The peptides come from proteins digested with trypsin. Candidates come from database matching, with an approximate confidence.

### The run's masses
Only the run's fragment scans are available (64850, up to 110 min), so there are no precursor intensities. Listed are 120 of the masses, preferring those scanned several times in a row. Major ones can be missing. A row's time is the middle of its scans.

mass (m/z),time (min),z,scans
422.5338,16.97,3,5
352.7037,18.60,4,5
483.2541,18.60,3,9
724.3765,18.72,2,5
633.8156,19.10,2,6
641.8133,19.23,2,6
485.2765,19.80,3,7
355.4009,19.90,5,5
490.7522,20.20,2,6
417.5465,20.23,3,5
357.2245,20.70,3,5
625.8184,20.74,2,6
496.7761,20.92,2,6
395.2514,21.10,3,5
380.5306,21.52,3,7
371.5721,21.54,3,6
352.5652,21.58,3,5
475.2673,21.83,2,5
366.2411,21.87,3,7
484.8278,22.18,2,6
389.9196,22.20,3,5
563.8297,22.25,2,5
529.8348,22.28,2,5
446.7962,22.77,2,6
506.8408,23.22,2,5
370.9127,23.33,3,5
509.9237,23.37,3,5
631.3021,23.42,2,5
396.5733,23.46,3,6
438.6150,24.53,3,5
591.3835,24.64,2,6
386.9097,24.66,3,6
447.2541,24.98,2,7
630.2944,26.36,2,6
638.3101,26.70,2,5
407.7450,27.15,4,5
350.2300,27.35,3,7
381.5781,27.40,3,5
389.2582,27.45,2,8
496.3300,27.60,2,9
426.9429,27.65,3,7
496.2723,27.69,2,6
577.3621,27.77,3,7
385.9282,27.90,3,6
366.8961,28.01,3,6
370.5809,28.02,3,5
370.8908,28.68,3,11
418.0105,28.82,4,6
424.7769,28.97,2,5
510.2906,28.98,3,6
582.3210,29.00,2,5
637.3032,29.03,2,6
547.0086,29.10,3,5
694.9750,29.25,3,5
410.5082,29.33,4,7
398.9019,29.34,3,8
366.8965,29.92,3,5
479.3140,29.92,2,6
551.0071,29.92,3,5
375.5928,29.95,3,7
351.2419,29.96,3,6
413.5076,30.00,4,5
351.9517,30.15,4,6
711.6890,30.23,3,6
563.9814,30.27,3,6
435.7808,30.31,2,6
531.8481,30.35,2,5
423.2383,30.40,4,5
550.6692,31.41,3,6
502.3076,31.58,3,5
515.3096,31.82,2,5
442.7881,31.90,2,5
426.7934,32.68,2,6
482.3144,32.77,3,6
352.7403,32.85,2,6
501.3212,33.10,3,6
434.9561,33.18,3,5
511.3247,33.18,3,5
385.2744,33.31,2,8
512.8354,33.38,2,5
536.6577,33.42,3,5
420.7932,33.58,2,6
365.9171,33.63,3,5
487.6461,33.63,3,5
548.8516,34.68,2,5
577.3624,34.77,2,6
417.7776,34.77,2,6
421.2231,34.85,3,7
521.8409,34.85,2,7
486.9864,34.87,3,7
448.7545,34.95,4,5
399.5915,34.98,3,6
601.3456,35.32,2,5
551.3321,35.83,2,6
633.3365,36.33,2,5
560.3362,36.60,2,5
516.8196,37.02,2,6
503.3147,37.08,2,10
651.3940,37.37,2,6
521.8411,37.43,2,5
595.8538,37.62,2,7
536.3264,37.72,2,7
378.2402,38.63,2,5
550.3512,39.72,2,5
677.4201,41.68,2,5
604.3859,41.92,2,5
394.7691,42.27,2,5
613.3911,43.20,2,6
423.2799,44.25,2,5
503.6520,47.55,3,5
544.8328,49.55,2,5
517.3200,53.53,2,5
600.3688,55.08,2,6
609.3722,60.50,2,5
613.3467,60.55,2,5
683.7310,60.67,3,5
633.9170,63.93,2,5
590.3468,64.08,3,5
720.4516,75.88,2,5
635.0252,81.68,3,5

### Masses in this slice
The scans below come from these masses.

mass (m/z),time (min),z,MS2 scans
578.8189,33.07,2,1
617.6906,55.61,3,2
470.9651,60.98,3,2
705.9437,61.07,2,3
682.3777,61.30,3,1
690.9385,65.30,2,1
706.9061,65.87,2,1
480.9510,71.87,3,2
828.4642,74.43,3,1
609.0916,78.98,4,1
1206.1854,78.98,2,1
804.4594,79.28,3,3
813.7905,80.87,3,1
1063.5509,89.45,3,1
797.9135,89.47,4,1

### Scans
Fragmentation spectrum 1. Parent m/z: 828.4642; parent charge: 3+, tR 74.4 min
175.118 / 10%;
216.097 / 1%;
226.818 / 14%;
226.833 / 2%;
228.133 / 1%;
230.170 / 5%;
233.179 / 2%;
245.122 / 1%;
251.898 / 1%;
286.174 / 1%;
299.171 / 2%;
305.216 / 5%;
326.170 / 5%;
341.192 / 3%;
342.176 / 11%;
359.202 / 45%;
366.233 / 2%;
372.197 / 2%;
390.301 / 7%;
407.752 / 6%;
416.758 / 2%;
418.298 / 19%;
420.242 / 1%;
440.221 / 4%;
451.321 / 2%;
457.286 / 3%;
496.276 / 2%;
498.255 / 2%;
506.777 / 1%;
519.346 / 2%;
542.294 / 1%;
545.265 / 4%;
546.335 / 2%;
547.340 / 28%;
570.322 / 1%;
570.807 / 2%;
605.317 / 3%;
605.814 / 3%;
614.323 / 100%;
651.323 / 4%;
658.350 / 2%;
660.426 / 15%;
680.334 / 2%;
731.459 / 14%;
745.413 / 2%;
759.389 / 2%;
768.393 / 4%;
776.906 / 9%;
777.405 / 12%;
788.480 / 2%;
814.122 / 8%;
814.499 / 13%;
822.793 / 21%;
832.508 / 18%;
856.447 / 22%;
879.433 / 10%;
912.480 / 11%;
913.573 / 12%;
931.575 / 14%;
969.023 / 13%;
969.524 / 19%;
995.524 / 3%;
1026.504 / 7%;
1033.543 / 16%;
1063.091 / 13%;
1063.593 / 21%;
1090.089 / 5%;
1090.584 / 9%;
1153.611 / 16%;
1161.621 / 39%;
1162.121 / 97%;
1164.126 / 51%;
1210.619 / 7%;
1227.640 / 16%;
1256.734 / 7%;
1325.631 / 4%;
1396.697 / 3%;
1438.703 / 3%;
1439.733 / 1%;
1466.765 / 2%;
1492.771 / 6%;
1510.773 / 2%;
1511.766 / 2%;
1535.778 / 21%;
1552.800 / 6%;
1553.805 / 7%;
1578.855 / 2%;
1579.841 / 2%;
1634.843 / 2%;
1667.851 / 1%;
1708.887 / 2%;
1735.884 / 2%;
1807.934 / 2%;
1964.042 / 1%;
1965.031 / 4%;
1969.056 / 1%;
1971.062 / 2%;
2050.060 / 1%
Fragment matches: y1+ at 175.12; y3+ at 359.20; y5+ at 545.27; y6+ at 658.35; y7+ at 759.39; y8+ at 856.45; y9++ at 506.78; y10++ at 542.29; y11++ at 570.81; y12+ at 1227.64; y12++ at 614.32; y15+ at 1552.80; y15++ at 776.91; y18++ at 912.48; y19++ at 969.02; y20++ at 1033.54; b1+ at 418.30; b2+ at 547.34; b3+ at 660.43; b4+ at 731.46; b5+ at 832.51; b6+ at 931.58; b9+ at 1256.73; b18++ at 1063.09; y2-NH3+ at 245.12; y3-H2O+ at 341.19; y3-NH3+ at 342.18; y9-NH3+ at 995.52; y12-NH3+ at 1210.62; y12-H2O++ at 605.32; y12-NH3++ at 605.81; y13-NH3+ at 1325.63; y15-NH3+ at 1535.78; y15-NH3++ at 768.39; y16-NH3+ at 1634.84; y17-NH3+ at 1735.88; b5-H2O+ at 814.50; a1+ at 390.30; a2+ at 519.35; precursor-NH3+++ at 822.79; int(SGA) at 216.10; int(IAT) at 286.17; int(PLD) at 326.17; int(SGAR) at 372.20; int(PTLGE) at 498.26; tag ion at 305.22; y15++ isotope at 777.41; y19++ isotope at 969.52; b18++ isotope at 1063.59; y15+ isotope at 1553.81
Interpretation: (+304.21)-LEIATVPLDSGARPTLGEPSR - 0.99

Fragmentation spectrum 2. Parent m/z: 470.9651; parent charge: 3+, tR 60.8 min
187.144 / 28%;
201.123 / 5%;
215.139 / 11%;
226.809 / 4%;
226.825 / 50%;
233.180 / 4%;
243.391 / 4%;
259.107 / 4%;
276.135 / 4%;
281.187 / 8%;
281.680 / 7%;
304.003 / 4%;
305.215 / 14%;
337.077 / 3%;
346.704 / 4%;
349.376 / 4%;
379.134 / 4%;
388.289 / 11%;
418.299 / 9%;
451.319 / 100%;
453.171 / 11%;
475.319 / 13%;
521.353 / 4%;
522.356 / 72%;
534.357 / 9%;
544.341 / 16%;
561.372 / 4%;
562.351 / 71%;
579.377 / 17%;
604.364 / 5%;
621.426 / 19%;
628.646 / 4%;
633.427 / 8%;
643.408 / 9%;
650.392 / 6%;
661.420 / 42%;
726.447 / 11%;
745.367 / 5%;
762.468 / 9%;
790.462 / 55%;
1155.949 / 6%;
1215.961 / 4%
Fragment matches: y1+ at 451.32; y2+ at 522.36; y3+ at 621.43; b1+ at 418.30; b2+ at 475.32; b3+ at 562.35; b4+ at 661.42; b5+ at 790.46; b3-H2O+ at 544.34; b4-H2O+ at 643.41; a3+ at 534.36; a4+ at 633.43; a5+ at 762.47; tag ion at 305.22
Interpretation: (+304.21)-LGSVEVAK(+304.21) - 0.99

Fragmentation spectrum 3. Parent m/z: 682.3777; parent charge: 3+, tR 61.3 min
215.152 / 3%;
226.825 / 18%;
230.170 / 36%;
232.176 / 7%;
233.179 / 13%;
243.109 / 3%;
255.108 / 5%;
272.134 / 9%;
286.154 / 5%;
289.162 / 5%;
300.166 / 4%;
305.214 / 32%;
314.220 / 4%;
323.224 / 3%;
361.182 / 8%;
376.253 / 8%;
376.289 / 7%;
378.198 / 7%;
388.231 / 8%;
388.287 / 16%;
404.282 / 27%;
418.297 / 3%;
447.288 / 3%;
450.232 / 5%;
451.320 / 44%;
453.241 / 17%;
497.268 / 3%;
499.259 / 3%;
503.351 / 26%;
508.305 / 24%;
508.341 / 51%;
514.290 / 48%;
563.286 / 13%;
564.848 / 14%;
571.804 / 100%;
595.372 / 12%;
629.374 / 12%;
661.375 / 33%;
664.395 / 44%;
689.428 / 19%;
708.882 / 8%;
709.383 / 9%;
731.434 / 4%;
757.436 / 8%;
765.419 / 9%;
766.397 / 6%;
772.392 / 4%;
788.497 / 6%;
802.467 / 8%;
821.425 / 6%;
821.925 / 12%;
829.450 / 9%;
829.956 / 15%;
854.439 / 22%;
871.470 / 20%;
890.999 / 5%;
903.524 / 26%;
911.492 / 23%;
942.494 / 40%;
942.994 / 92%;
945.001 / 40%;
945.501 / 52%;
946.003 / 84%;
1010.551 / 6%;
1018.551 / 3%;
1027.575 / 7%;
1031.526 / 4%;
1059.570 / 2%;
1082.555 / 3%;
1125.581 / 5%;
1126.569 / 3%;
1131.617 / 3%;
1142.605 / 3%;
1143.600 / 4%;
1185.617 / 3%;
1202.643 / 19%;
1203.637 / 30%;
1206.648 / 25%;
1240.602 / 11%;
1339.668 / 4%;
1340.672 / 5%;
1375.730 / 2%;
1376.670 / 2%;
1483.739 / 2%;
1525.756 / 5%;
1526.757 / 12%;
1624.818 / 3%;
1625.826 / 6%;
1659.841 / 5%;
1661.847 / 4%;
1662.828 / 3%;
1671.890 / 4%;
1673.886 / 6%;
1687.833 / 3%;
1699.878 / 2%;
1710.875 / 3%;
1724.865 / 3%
Fragment matches: y2+ at 289.16; y3+ at 388.23; y5+ at 629.37; y6+ at 757.44; y7+ at 871.47; y8+ at 1027.58; y8++ at 514.29; y9+ at 1142.61; y9++ at 571.80; y13++ at 821.43; b1+ at 404.28; b2+ at 503.35; b3+ at 689.43; b4+ at 788.50; b5+ at 903.52; b6+ at 1018.55; b9++ at 708.88; b10++ at 765.42; b11++ at 829.45; y2-NH3+ at 272.13; y4-NH3+ at 499.26; y7-NH3+ at 854.44; y8-NH3+ at 1010.55; y9-NH3+ at 1125.58; y9-NH3++ at 563.29; y10-NH3+ at 1240.60; y11-NH3+ at 1339.67; y12-NH3+ at 1525.76; y13-NH3+ at 1624.82; a1+ at 376.29; tag ion at 305.21; b9++ isotope at 709.38; b11++ isotope at 829.96; y9+ isotope at 1143.60; y11-NH3+ isotope at 1340.67; y13-NH3+ isotope at 1625.83
Interpretation: (+304.21)-VVWVDDRNQIQVNR - 0.99

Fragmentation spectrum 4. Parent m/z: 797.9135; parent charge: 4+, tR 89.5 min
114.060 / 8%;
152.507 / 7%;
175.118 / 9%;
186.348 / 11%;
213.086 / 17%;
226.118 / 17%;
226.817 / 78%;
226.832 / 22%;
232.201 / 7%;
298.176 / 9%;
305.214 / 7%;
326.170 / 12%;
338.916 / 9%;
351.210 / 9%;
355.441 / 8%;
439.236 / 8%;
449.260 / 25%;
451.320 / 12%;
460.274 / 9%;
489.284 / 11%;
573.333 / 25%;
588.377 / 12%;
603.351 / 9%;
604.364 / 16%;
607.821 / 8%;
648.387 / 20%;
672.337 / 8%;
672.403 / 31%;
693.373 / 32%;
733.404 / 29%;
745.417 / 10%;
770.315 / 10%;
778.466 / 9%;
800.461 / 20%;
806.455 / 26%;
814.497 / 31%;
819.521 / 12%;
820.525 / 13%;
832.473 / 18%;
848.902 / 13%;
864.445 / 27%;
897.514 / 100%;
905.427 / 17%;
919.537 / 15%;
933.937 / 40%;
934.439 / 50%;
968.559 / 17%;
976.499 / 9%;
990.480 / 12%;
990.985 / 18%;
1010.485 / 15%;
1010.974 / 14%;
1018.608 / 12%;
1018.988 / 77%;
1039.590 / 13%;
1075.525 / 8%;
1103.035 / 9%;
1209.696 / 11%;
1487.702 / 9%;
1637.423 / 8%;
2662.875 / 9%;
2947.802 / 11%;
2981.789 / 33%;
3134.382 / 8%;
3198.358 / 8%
Fragment matches: y1+ at 175.12; y5+ at 573.33; y6+ at 672.40; y7+ at 800.46; y8+ at 897.51; y8++ at 449.26; y9+ at 968.56; y10+ at 1039.59; y12+ at 1209.70; b4+ at 733.40; b5+ at 864.45; b10+ at 1487.70; b13++ at 905.43; b14++ at 933.94; b15++ at 990.48; b16++ at 1018.99; b17++ at 1075.53; b16-NH3++ at 1010.49; int(PQ) at 226.12; tag ion at 305.21; b14++ isotope at 934.44; b15++ isotope at 990.99
Interpretation: (+304.21)-LAEDMVETMYHANGIGLAAPQVGELVR - 0.98

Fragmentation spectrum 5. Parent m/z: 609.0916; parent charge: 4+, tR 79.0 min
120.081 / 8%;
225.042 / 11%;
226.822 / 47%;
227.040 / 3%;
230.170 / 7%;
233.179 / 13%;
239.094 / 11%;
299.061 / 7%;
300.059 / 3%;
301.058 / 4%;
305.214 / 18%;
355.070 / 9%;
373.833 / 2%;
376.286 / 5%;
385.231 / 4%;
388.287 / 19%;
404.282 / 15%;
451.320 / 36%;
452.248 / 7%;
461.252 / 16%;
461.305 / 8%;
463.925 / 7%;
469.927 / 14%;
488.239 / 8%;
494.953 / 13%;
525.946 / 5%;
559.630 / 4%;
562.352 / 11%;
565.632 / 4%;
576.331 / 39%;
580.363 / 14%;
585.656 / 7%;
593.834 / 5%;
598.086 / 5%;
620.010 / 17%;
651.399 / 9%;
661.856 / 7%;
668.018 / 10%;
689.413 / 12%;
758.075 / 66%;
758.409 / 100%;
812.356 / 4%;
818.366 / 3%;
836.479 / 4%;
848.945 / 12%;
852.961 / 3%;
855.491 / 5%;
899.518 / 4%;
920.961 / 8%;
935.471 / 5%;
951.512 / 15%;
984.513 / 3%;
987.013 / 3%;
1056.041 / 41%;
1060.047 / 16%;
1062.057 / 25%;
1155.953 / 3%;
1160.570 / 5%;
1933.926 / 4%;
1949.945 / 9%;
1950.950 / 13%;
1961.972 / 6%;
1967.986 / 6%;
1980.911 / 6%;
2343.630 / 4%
Fragment matches: y1+ at 451.32; y2+ at 580.36; y3+ at 651.40; y5+ at 899.52; y7+++ at 494.95; y10+++ at 620.01; b1+ at 404.28; b2+ at 461.31; b3+ at 576.33; b4+ at 689.41; b5+ at 836.48; b6+ at 951.51; y2-H2O+ at 562.35; a1+ at 376.29; F immonium at 120.08; tag ion at 305.21
Interpretation: (+304.21)-VGDLFDK(+304.21)ETFAEK(+304.21) with a sodium ion in place of a proton (+21.982 Da) (unlocalised) - 0.90

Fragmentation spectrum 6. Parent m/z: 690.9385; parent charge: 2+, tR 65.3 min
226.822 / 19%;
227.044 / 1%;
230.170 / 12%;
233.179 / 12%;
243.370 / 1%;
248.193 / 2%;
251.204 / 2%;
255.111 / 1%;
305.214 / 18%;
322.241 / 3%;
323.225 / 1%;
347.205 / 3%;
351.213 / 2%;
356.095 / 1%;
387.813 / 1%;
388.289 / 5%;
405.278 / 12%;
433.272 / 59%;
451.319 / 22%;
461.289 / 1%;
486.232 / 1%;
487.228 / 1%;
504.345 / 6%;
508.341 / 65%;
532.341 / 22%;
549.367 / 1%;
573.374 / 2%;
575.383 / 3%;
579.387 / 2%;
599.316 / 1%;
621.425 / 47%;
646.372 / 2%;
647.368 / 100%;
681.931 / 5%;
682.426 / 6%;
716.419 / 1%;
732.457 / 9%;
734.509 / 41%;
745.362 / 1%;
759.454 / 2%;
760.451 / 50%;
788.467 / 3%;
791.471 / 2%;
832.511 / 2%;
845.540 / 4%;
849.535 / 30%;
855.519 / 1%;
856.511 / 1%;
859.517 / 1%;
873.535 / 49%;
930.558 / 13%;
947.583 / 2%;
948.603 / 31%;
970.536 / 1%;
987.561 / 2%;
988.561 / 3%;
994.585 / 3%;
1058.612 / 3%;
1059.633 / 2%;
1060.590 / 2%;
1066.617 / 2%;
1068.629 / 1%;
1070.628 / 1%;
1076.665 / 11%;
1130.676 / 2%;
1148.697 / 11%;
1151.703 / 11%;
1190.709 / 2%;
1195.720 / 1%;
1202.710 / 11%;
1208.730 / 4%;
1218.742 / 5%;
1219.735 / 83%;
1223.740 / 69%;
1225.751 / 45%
Fragment matches: y1+ at 451.32; y2+ at 508.34; y3+ at 621.43; y4+ at 734.51; y5+ at 849.54; y6+ at 948.60; b1+ at 433.27; b2+ at 532.34; b3+ at 647.37; b4+ at 760.45; b5+ at 873.54; b6+ at 930.56; y5-NH3+ at 832.51; b5-H2O+ at 855.52; b5-NH3+ at 856.51; a1+ at 405.28; a2+ at 504.35; a4+ at 732.46; a5+ at 845.54; precursor-H2O++ at 681.93; precursor-NH3++ at 682.43; tag ion at 305.21
Interpretation: (+304.21)-QVDILGK(+304.21) - 0.95

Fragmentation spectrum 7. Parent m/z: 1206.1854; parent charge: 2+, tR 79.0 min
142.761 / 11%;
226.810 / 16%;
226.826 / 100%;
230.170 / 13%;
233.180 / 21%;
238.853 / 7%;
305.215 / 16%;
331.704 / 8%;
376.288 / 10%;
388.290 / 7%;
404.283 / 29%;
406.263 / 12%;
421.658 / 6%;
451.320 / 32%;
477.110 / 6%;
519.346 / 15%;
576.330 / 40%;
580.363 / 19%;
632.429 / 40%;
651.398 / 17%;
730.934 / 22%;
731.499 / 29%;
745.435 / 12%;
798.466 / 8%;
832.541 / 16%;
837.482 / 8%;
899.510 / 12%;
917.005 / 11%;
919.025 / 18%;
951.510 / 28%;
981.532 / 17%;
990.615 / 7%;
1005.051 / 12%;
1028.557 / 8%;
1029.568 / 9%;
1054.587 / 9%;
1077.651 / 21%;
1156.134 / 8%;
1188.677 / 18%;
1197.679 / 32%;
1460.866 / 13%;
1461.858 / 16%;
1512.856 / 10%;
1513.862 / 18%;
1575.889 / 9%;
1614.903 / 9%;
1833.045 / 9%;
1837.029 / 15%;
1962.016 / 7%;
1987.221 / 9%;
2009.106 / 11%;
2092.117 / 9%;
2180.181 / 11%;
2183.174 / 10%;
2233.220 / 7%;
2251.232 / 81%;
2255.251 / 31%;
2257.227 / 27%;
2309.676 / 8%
Against scan 5, this peptide measures about 21.98 Da lighter. The peaks in common include scan 5's b1+, b3+, b6+, y1+, y2+, y3+ and y5+.
Fragment matches: y1+ at 451.32; y2+ at 580.36; y3+ at 651.40; y4+ at 798.47; y5+ at 899.51; y6+ at 1028.56; y7+ at 1460.87; y7++ at 730.93; y8+ at 1575.89; b1+ at 404.28; b3+ at 576.33; b6+ at 951.51; b8+ at 1512.86; a1+ at 376.29; precursor-NH3++ at 1197.68; tag ion at 305.22; y6+ isotope at 1029.57; y7+ isotope at 1461.86
Interpretation: (+304.21)-VGDLFDK(+304.21)ETFAEK(+304.21) - 0.99

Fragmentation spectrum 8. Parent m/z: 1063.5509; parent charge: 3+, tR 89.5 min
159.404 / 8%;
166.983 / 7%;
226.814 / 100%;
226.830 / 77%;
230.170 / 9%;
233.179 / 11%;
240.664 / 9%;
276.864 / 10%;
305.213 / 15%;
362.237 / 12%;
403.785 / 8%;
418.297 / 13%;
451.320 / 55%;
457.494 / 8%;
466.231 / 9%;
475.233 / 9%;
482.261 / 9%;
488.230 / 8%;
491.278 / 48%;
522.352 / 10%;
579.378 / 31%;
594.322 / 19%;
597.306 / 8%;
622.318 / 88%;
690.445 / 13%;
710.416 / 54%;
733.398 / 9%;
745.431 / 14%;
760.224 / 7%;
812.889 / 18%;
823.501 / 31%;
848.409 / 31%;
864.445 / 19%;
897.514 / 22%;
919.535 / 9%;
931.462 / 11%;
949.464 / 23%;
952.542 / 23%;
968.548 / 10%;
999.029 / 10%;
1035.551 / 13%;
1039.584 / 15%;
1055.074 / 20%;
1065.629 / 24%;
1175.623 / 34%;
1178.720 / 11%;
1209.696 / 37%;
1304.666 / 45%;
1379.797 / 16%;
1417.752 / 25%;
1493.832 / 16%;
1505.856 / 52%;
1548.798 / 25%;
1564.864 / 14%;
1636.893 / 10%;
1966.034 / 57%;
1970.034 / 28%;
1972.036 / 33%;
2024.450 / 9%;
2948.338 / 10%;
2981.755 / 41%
The same neutral mass as scan 4, at another charge and at about the same time. The peaks in common include scan 4's b4+, b5+, y8+, y9+, y10+ and y12+.
Fragment matches: y8+ at 897.51; y9+ at 968.55; y10+ at 1039.58; y12+ at 1209.70; y14+ at 1379.80; y15+ at 1493.83; y16+ at 1564.86; b1+ at 418.30; b4+ at 733.40; b5+ at 864.45; b11++ at 812.89; b12++ at 848.41; tag ion at 305.21
Interpretation: (+304.21)-LAEDMVETMYHANGIGLAAPQVGELVR - 0.90
Another precursor seems to contribute: (+304.21)-GEMPETLLEIMQK(+304.21) (2+), giving y1+ at 451.32; b2+ at 491.28; y2+ at 579.38; b3+ at 622.32; y3+ at 710.42; y4+ at 823.50; b6+ at 949.46; y5+ at 952.54; y6+ at 1065.63; b8+ at 1175.62; b9+ at 1304.67; b10+ at 1417.75; y10+ at 1505.86; b11+ at 1548.80; y11+ at 1636.89

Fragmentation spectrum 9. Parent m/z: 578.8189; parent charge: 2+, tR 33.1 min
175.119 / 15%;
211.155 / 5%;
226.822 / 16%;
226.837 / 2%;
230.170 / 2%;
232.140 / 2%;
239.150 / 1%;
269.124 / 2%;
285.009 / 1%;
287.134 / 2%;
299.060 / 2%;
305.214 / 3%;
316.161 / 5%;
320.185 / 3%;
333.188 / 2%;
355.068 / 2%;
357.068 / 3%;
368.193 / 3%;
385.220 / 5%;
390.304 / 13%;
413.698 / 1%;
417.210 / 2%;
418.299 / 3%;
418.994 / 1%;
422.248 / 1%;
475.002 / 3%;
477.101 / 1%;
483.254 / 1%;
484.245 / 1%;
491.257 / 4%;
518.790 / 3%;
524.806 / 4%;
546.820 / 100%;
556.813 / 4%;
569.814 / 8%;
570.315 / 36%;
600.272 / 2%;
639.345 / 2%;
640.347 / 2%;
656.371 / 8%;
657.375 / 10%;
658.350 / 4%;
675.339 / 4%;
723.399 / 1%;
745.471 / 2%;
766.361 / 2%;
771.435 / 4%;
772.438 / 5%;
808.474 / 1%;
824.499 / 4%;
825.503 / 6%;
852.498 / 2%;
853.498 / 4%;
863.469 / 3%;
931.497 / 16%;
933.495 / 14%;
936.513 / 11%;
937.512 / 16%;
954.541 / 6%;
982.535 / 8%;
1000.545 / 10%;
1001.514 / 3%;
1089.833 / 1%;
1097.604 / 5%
Fragment matches: y1+ at 175.12; y2+ at 232.14; y3+ at 333.19; y5+ at 491.26; b1+ at 418.30; b4+ at 723.40; y3-NH3+ at 316.16; y4-NH3+ at 417.21; y7-CH4SO+ at 675.34; a1+ at 390.30; precursor-CH4SO++ at 546.82; precursor-H2O++ at 569.81; tag ion at 305.21
Interpretation: (+304.21)-IM(+15.99)TGTTGR - 0.99

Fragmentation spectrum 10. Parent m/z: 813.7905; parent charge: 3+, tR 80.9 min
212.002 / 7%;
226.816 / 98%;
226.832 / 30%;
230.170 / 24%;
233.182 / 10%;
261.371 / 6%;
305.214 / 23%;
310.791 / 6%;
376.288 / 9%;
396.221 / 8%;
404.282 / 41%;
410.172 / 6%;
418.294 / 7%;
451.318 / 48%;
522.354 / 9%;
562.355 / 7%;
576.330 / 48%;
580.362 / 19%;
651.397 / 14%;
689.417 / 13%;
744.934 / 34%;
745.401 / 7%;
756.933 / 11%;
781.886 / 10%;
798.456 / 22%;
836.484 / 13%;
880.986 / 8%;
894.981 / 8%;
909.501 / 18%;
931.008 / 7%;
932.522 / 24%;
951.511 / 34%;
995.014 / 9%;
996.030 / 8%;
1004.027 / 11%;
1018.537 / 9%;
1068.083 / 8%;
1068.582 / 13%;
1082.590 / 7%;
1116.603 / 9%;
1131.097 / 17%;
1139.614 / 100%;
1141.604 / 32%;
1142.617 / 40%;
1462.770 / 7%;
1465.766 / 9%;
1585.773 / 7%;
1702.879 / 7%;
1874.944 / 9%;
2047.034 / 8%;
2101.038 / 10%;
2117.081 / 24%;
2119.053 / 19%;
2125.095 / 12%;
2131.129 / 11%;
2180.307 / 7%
Compared with scan 7, the neutral mass is about 27.99 Da heavier. Recurring here: scan 7's b1+, b3+, b6+, y1+, y2+, y3+ and y4+. Shifted by that mass, divided by the ion's charge: scan 7's y7++ to 744.93.
Fragment matches: y1+ at 451.32; y2+ at 580.36; y3+ at 651.40; y4+ at 798.46; y7++ at 744.93; y10++ at 932.52; y12++ at 1018.54; b1+ at 404.28; b3+ at 576.33; b4+ at 689.42; b5+ at 836.48; b6+ at 951.51; b8++ at 756.93; b10++ at 894.98; b12++ at 995.01; y2-H2O+ at 562.36; y5-H2O+ at 909.50; a1+ at 376.29; tag ion at 305.21
Interpretation: (+304.21)-VGDLFDK(+304.21)ET(+27.99)FAEK(+304.21) - 0.90

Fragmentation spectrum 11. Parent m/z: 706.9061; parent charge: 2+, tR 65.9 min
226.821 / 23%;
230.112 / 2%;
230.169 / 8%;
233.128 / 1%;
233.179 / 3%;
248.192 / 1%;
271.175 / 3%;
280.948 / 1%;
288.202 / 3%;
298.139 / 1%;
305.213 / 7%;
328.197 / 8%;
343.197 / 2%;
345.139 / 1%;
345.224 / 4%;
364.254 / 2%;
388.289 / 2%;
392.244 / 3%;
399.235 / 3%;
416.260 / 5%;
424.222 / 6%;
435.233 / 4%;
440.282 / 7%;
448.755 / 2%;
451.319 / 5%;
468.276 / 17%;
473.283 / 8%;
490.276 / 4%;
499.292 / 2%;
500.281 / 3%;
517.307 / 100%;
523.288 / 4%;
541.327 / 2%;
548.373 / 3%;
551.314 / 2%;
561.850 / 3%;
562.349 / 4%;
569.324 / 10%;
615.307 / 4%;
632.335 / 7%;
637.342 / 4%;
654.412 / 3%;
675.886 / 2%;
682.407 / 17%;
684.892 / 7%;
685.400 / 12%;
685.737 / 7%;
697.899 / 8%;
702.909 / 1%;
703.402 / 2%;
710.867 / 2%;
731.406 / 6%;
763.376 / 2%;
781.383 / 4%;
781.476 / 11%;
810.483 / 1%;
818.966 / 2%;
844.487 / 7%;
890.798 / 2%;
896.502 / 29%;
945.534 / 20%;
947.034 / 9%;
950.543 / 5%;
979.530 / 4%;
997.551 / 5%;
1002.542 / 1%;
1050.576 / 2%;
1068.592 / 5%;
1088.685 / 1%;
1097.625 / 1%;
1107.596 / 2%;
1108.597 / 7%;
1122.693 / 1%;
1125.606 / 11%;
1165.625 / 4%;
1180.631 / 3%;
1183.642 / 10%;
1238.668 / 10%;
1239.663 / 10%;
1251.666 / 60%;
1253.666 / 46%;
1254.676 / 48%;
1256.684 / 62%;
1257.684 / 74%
Fragment matches: y2+ at 288.20; y3+ at 345.22; y4+ at 416.26; y5+ at 517.31; y6+ at 632.34; y7+ at 731.41; y8+ at 844.49; y9+ at 945.53; b1+ at 468.28; b2+ at 569.32; b3+ at 682.41; b4+ at 781.48; b5+ at 896.50; b6+ at 997.55; b7+ at 1068.59; b8+ at 1125.61; y2-NH3+ at 271.18; y3-NH3+ at 328.20; y4-NH3+ at 399.24; y5-NH3+ at 500.28; y6-NH3+ at 615.31; b2-H2O+ at 551.31; b7-H2O+ at 1050.58; b8-H2O+ at 1107.60; a1+ at 440.28; a2+ at 541.33; a3+ at 654.41; precursor-H2O++ at 697.90; int(TAG) at 230.11; int(TAGL) at 343.20; int(DTAG) at 345.14; tag ion at 305.21
Interpretation: (+304.21)-YTLVDTAGLR - 0.99

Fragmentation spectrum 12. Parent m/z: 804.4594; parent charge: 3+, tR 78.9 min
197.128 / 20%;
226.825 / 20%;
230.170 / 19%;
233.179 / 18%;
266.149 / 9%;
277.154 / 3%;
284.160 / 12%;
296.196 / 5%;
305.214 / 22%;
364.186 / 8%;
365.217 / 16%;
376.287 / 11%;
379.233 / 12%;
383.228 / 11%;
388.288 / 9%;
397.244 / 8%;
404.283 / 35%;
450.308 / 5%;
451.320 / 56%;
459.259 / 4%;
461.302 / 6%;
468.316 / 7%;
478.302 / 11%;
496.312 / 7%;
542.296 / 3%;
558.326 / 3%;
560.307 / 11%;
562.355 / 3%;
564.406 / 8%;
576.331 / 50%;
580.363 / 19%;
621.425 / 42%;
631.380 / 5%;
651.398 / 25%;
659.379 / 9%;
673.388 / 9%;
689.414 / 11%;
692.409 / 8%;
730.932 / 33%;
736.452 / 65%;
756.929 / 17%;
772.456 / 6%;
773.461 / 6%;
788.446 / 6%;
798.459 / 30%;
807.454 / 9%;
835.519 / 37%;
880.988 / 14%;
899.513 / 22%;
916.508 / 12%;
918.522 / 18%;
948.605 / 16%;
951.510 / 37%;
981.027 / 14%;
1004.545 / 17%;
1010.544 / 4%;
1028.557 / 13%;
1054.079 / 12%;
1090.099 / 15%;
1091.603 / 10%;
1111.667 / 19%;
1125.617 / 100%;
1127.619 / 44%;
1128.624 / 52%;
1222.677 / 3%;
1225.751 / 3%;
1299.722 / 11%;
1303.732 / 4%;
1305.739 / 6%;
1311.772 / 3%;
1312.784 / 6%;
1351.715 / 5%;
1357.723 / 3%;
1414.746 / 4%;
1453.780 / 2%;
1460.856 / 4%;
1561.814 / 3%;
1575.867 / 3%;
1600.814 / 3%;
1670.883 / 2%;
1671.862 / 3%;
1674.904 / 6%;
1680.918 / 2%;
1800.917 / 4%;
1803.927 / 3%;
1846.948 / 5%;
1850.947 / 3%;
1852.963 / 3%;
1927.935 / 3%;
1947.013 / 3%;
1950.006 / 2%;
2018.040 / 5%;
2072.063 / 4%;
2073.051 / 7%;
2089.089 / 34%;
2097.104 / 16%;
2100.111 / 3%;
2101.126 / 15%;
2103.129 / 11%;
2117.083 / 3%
The same neutral mass as scan 7, at another charge and at about the same time. The peaks in common include scan 7's y1+, y2+, y3+, y4+, y5+, y6+, y7+ and y7++.
Fragment matches: y1+ at 451.32; y2+ at 580.36; y3+ at 651.40; y4+ at 798.46; y5+ at 899.51; y6+ at 1028.56; y7+ at 1460.86; y7++ at 730.93; y8++ at 788.45; y10++ at 918.52; y12++ at 1004.55; b1+ at 404.28; b2+ at 461.30; b3+ at 576.33; b4+ at 689.41; b6+ at 951.51; b7++ at 692.41; b8++ at 756.93; b9++ at 807.45; b10++ at 880.99; b11++ at 916.51; b12++ at 981.03; y2-H2O+ at 562.36; y6-H2O+ at 1010.54; a1+ at 376.29; tag ion at 305.21
Interpretation: (+304.21)-VGDLFDK(+304.21)ETFAEK(+304.21) - 0.99

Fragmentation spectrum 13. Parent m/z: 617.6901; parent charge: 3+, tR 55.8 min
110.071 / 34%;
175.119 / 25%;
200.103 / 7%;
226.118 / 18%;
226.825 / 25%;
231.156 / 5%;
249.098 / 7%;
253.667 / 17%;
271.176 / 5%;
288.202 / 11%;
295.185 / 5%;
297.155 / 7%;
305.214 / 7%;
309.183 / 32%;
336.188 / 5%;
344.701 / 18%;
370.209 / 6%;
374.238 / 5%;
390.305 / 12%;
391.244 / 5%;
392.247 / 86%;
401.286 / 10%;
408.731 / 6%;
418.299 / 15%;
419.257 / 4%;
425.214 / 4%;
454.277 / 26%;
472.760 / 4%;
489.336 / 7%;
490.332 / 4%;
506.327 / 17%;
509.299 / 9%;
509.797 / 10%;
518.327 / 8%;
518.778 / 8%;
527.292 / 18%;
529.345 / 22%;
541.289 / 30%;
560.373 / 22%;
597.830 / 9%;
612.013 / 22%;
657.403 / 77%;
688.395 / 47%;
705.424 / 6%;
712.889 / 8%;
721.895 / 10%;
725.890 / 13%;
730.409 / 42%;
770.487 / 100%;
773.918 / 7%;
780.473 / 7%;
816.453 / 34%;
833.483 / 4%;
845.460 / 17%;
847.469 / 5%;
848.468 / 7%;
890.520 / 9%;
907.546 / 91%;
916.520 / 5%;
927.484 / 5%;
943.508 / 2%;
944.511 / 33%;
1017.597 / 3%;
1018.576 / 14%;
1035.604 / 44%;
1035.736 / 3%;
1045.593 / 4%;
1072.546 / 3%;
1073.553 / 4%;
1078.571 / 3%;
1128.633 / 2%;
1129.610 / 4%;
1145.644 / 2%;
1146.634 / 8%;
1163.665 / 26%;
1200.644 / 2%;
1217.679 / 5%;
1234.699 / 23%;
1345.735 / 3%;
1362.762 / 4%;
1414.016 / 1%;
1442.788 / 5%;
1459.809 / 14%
Fragment matches: y1+ at 175.12; y2+ at 288.20; y3+ at 401.29; y4+ at 529.35; y5+ at 657.40; y6+ at 770.49; y7+ at 907.55; y7++ at 454.28; y8+ at 1035.60; y9+ at 1163.67; y10+ at 1234.70; y11+ at 1362.76; y12+ at 1459.81; y12++ at 730.41; b1+ at 392.25; b4+ at 688.40; b5+ at 816.45; b6+ at 944.51; b7++ at 541.29; b8++ at 597.83; b10++ at 725.89; y2-NH3+ at 271.18; y7-NH3+ at 890.52; y8-NH3+ at 1018.58; y8-NH3++ at 509.80; y9-NH3+ at 1146.63; y10-NH3+ at 1217.68; y11-NH3+ at 1345.74; y12-NH3+ at 1442.79; y12-NH3++ at 721.90; b6-NH3+ at 927.48; b11-NH3++ at 773.92; a6+ at 916.52; precursor-NH3+++ at 612.01; int(QA) at 200.10; int(PQ) at 226.12; int(PQA) at 297.16; int(LQQ) at 370.21; int(PQAQ) at 425.21; H immonium at 110.07; tag ion at 305.21
Interpretation: (+304.21)-SPQAQQHLQQLLR - 0.99

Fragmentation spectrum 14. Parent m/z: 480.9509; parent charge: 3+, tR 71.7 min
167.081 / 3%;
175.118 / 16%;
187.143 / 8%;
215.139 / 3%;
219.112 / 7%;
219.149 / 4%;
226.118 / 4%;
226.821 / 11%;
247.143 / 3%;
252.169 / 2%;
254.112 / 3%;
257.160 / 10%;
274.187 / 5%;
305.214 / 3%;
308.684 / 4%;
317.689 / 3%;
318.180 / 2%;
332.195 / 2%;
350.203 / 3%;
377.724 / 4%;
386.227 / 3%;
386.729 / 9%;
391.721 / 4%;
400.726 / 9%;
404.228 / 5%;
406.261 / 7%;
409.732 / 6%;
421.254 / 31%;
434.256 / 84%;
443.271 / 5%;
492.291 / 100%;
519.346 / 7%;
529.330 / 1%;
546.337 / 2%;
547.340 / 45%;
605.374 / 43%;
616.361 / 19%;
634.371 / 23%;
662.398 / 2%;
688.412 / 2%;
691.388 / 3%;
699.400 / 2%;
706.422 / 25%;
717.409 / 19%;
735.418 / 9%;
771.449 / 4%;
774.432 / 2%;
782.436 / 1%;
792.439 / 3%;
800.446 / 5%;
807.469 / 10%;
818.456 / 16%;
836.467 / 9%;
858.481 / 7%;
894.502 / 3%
Fragment matches: y1+ at 175.12; y2+ at 274.19; y3+ at 421.25; y4+ at 492.29; y5+ at 605.37; y6+ at 706.42; y7+ at 807.47; y8+ at 894.50; b1+ at 434.26; b2+ at 547.34; b3+ at 634.37; b4+ at 735.42; b5+ at 836.47; y2-NH3+ at 257.16; y3-NH3+ at 404.23; y6-H2O+ at 688.41; b2-H2O+ at 529.33; b3-H2O+ at 616.36; b4-H2O+ at 717.41; b5-H2O+ at 818.46; a1+ at 406.26; a2+ at 519.35; int(TI-CO) at 187.14; int(TI) at 215.14; int(AF) at 219.11; int(FV-CO) at 219.15; int(FV) at 247.14; int(AFV) at 318.18; int(IAF) at 332.20; tag ion at 305.21
Interpretation: (+304.21)-EISTTIAFVR - 0.99

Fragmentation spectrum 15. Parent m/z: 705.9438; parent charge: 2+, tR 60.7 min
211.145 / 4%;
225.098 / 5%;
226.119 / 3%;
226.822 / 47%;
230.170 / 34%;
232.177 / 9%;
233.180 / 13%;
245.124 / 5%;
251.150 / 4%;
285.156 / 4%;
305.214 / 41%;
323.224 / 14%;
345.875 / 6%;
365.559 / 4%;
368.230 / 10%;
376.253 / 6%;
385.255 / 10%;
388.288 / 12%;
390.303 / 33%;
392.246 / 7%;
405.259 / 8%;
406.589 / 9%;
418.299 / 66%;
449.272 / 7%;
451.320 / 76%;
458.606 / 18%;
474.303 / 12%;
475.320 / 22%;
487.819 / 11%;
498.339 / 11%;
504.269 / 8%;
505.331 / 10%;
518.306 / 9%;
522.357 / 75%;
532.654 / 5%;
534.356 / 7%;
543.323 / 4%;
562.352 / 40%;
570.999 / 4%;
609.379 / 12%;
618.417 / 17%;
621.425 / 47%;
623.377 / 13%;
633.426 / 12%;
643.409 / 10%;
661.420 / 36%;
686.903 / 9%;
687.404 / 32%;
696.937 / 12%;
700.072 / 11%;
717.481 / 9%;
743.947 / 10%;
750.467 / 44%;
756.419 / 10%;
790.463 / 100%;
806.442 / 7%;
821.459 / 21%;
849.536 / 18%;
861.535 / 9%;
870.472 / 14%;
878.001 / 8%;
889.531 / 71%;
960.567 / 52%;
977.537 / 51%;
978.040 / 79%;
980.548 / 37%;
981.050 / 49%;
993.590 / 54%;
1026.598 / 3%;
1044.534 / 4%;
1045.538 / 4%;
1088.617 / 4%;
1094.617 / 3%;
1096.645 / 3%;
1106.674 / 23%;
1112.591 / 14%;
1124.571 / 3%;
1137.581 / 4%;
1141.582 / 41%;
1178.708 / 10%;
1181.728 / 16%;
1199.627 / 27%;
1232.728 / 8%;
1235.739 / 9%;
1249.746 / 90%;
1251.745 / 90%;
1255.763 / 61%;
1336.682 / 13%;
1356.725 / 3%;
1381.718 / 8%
Same neutral mass as scan 2, in a different charge state and at about the same time. Shared peaks include scan 2's b1+, b2+, b3+, b4+, b5+, y1+, y2+ and y3+.
Fragment matches: y1+ at 451.32; y2+ at 522.36; y3+ at 621.43; y4+ at 750.47; y5+ at 849.54; y7+ at 993.59; b1+ at 418.30; b2+ at 475.32; b3+ at 562.35; b4+ at 661.42; b5+ at 790.46; b6+ at 889.53; b7+ at 960.57; y2-NH3+ at 505.33; b4-H2O+ at 643.41; a1+ at 390.30; a3+ at 534.36; a4+ at 633.43; a6+ at 861.54; precursor-H2O++ at 696.94; tag ion at 305.21
Interpretation: (+304.21)-LGSVEVAK(+304.21) - 0.99

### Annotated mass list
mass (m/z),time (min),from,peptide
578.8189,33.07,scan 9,(+304.21)-IM(+15.99)TGTTGR
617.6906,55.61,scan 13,(+304.21)-SPQAQQHLQQLLR
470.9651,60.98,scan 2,(+304.21)-LGSVEVAK(+304.21)
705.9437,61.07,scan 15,(+304.21)-LGSVEVAK(+304.21)
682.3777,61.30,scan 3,(+304.21)-VVWVDDRNQIQVNR
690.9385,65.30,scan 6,(+304.21)-QVDILGK(+304.21)
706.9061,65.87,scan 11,(+304.21)-YTLVDTAGLR
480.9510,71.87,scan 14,(+304.21)-EISTTIAFVR
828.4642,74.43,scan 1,(+304.21)-LEIATVPLDSGARPTLGEPSR
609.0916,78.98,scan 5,(+304.21)-VGDLFDK(+304.21)ETFAEK(+304.21) + a sodium ion in place of a proton (+21.982 Da) (site open)
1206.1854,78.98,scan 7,(+304.21)-VGDLFDK(+304.21)ETFAEK(+304.21)
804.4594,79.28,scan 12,(+304.21)-VGDLFDK(+304.21)ETFAEK(+304.21)
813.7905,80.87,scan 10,(+304.21)-VGDLFDK(+304.21)ET(+27.99)FAEK(+304.21)
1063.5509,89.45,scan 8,(+304.21)-LAEDMVETMYHANGIGLAAPQVGELVR
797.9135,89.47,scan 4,(+304.21)-LAEDMVETMYHANGIGLAAPQVGELVR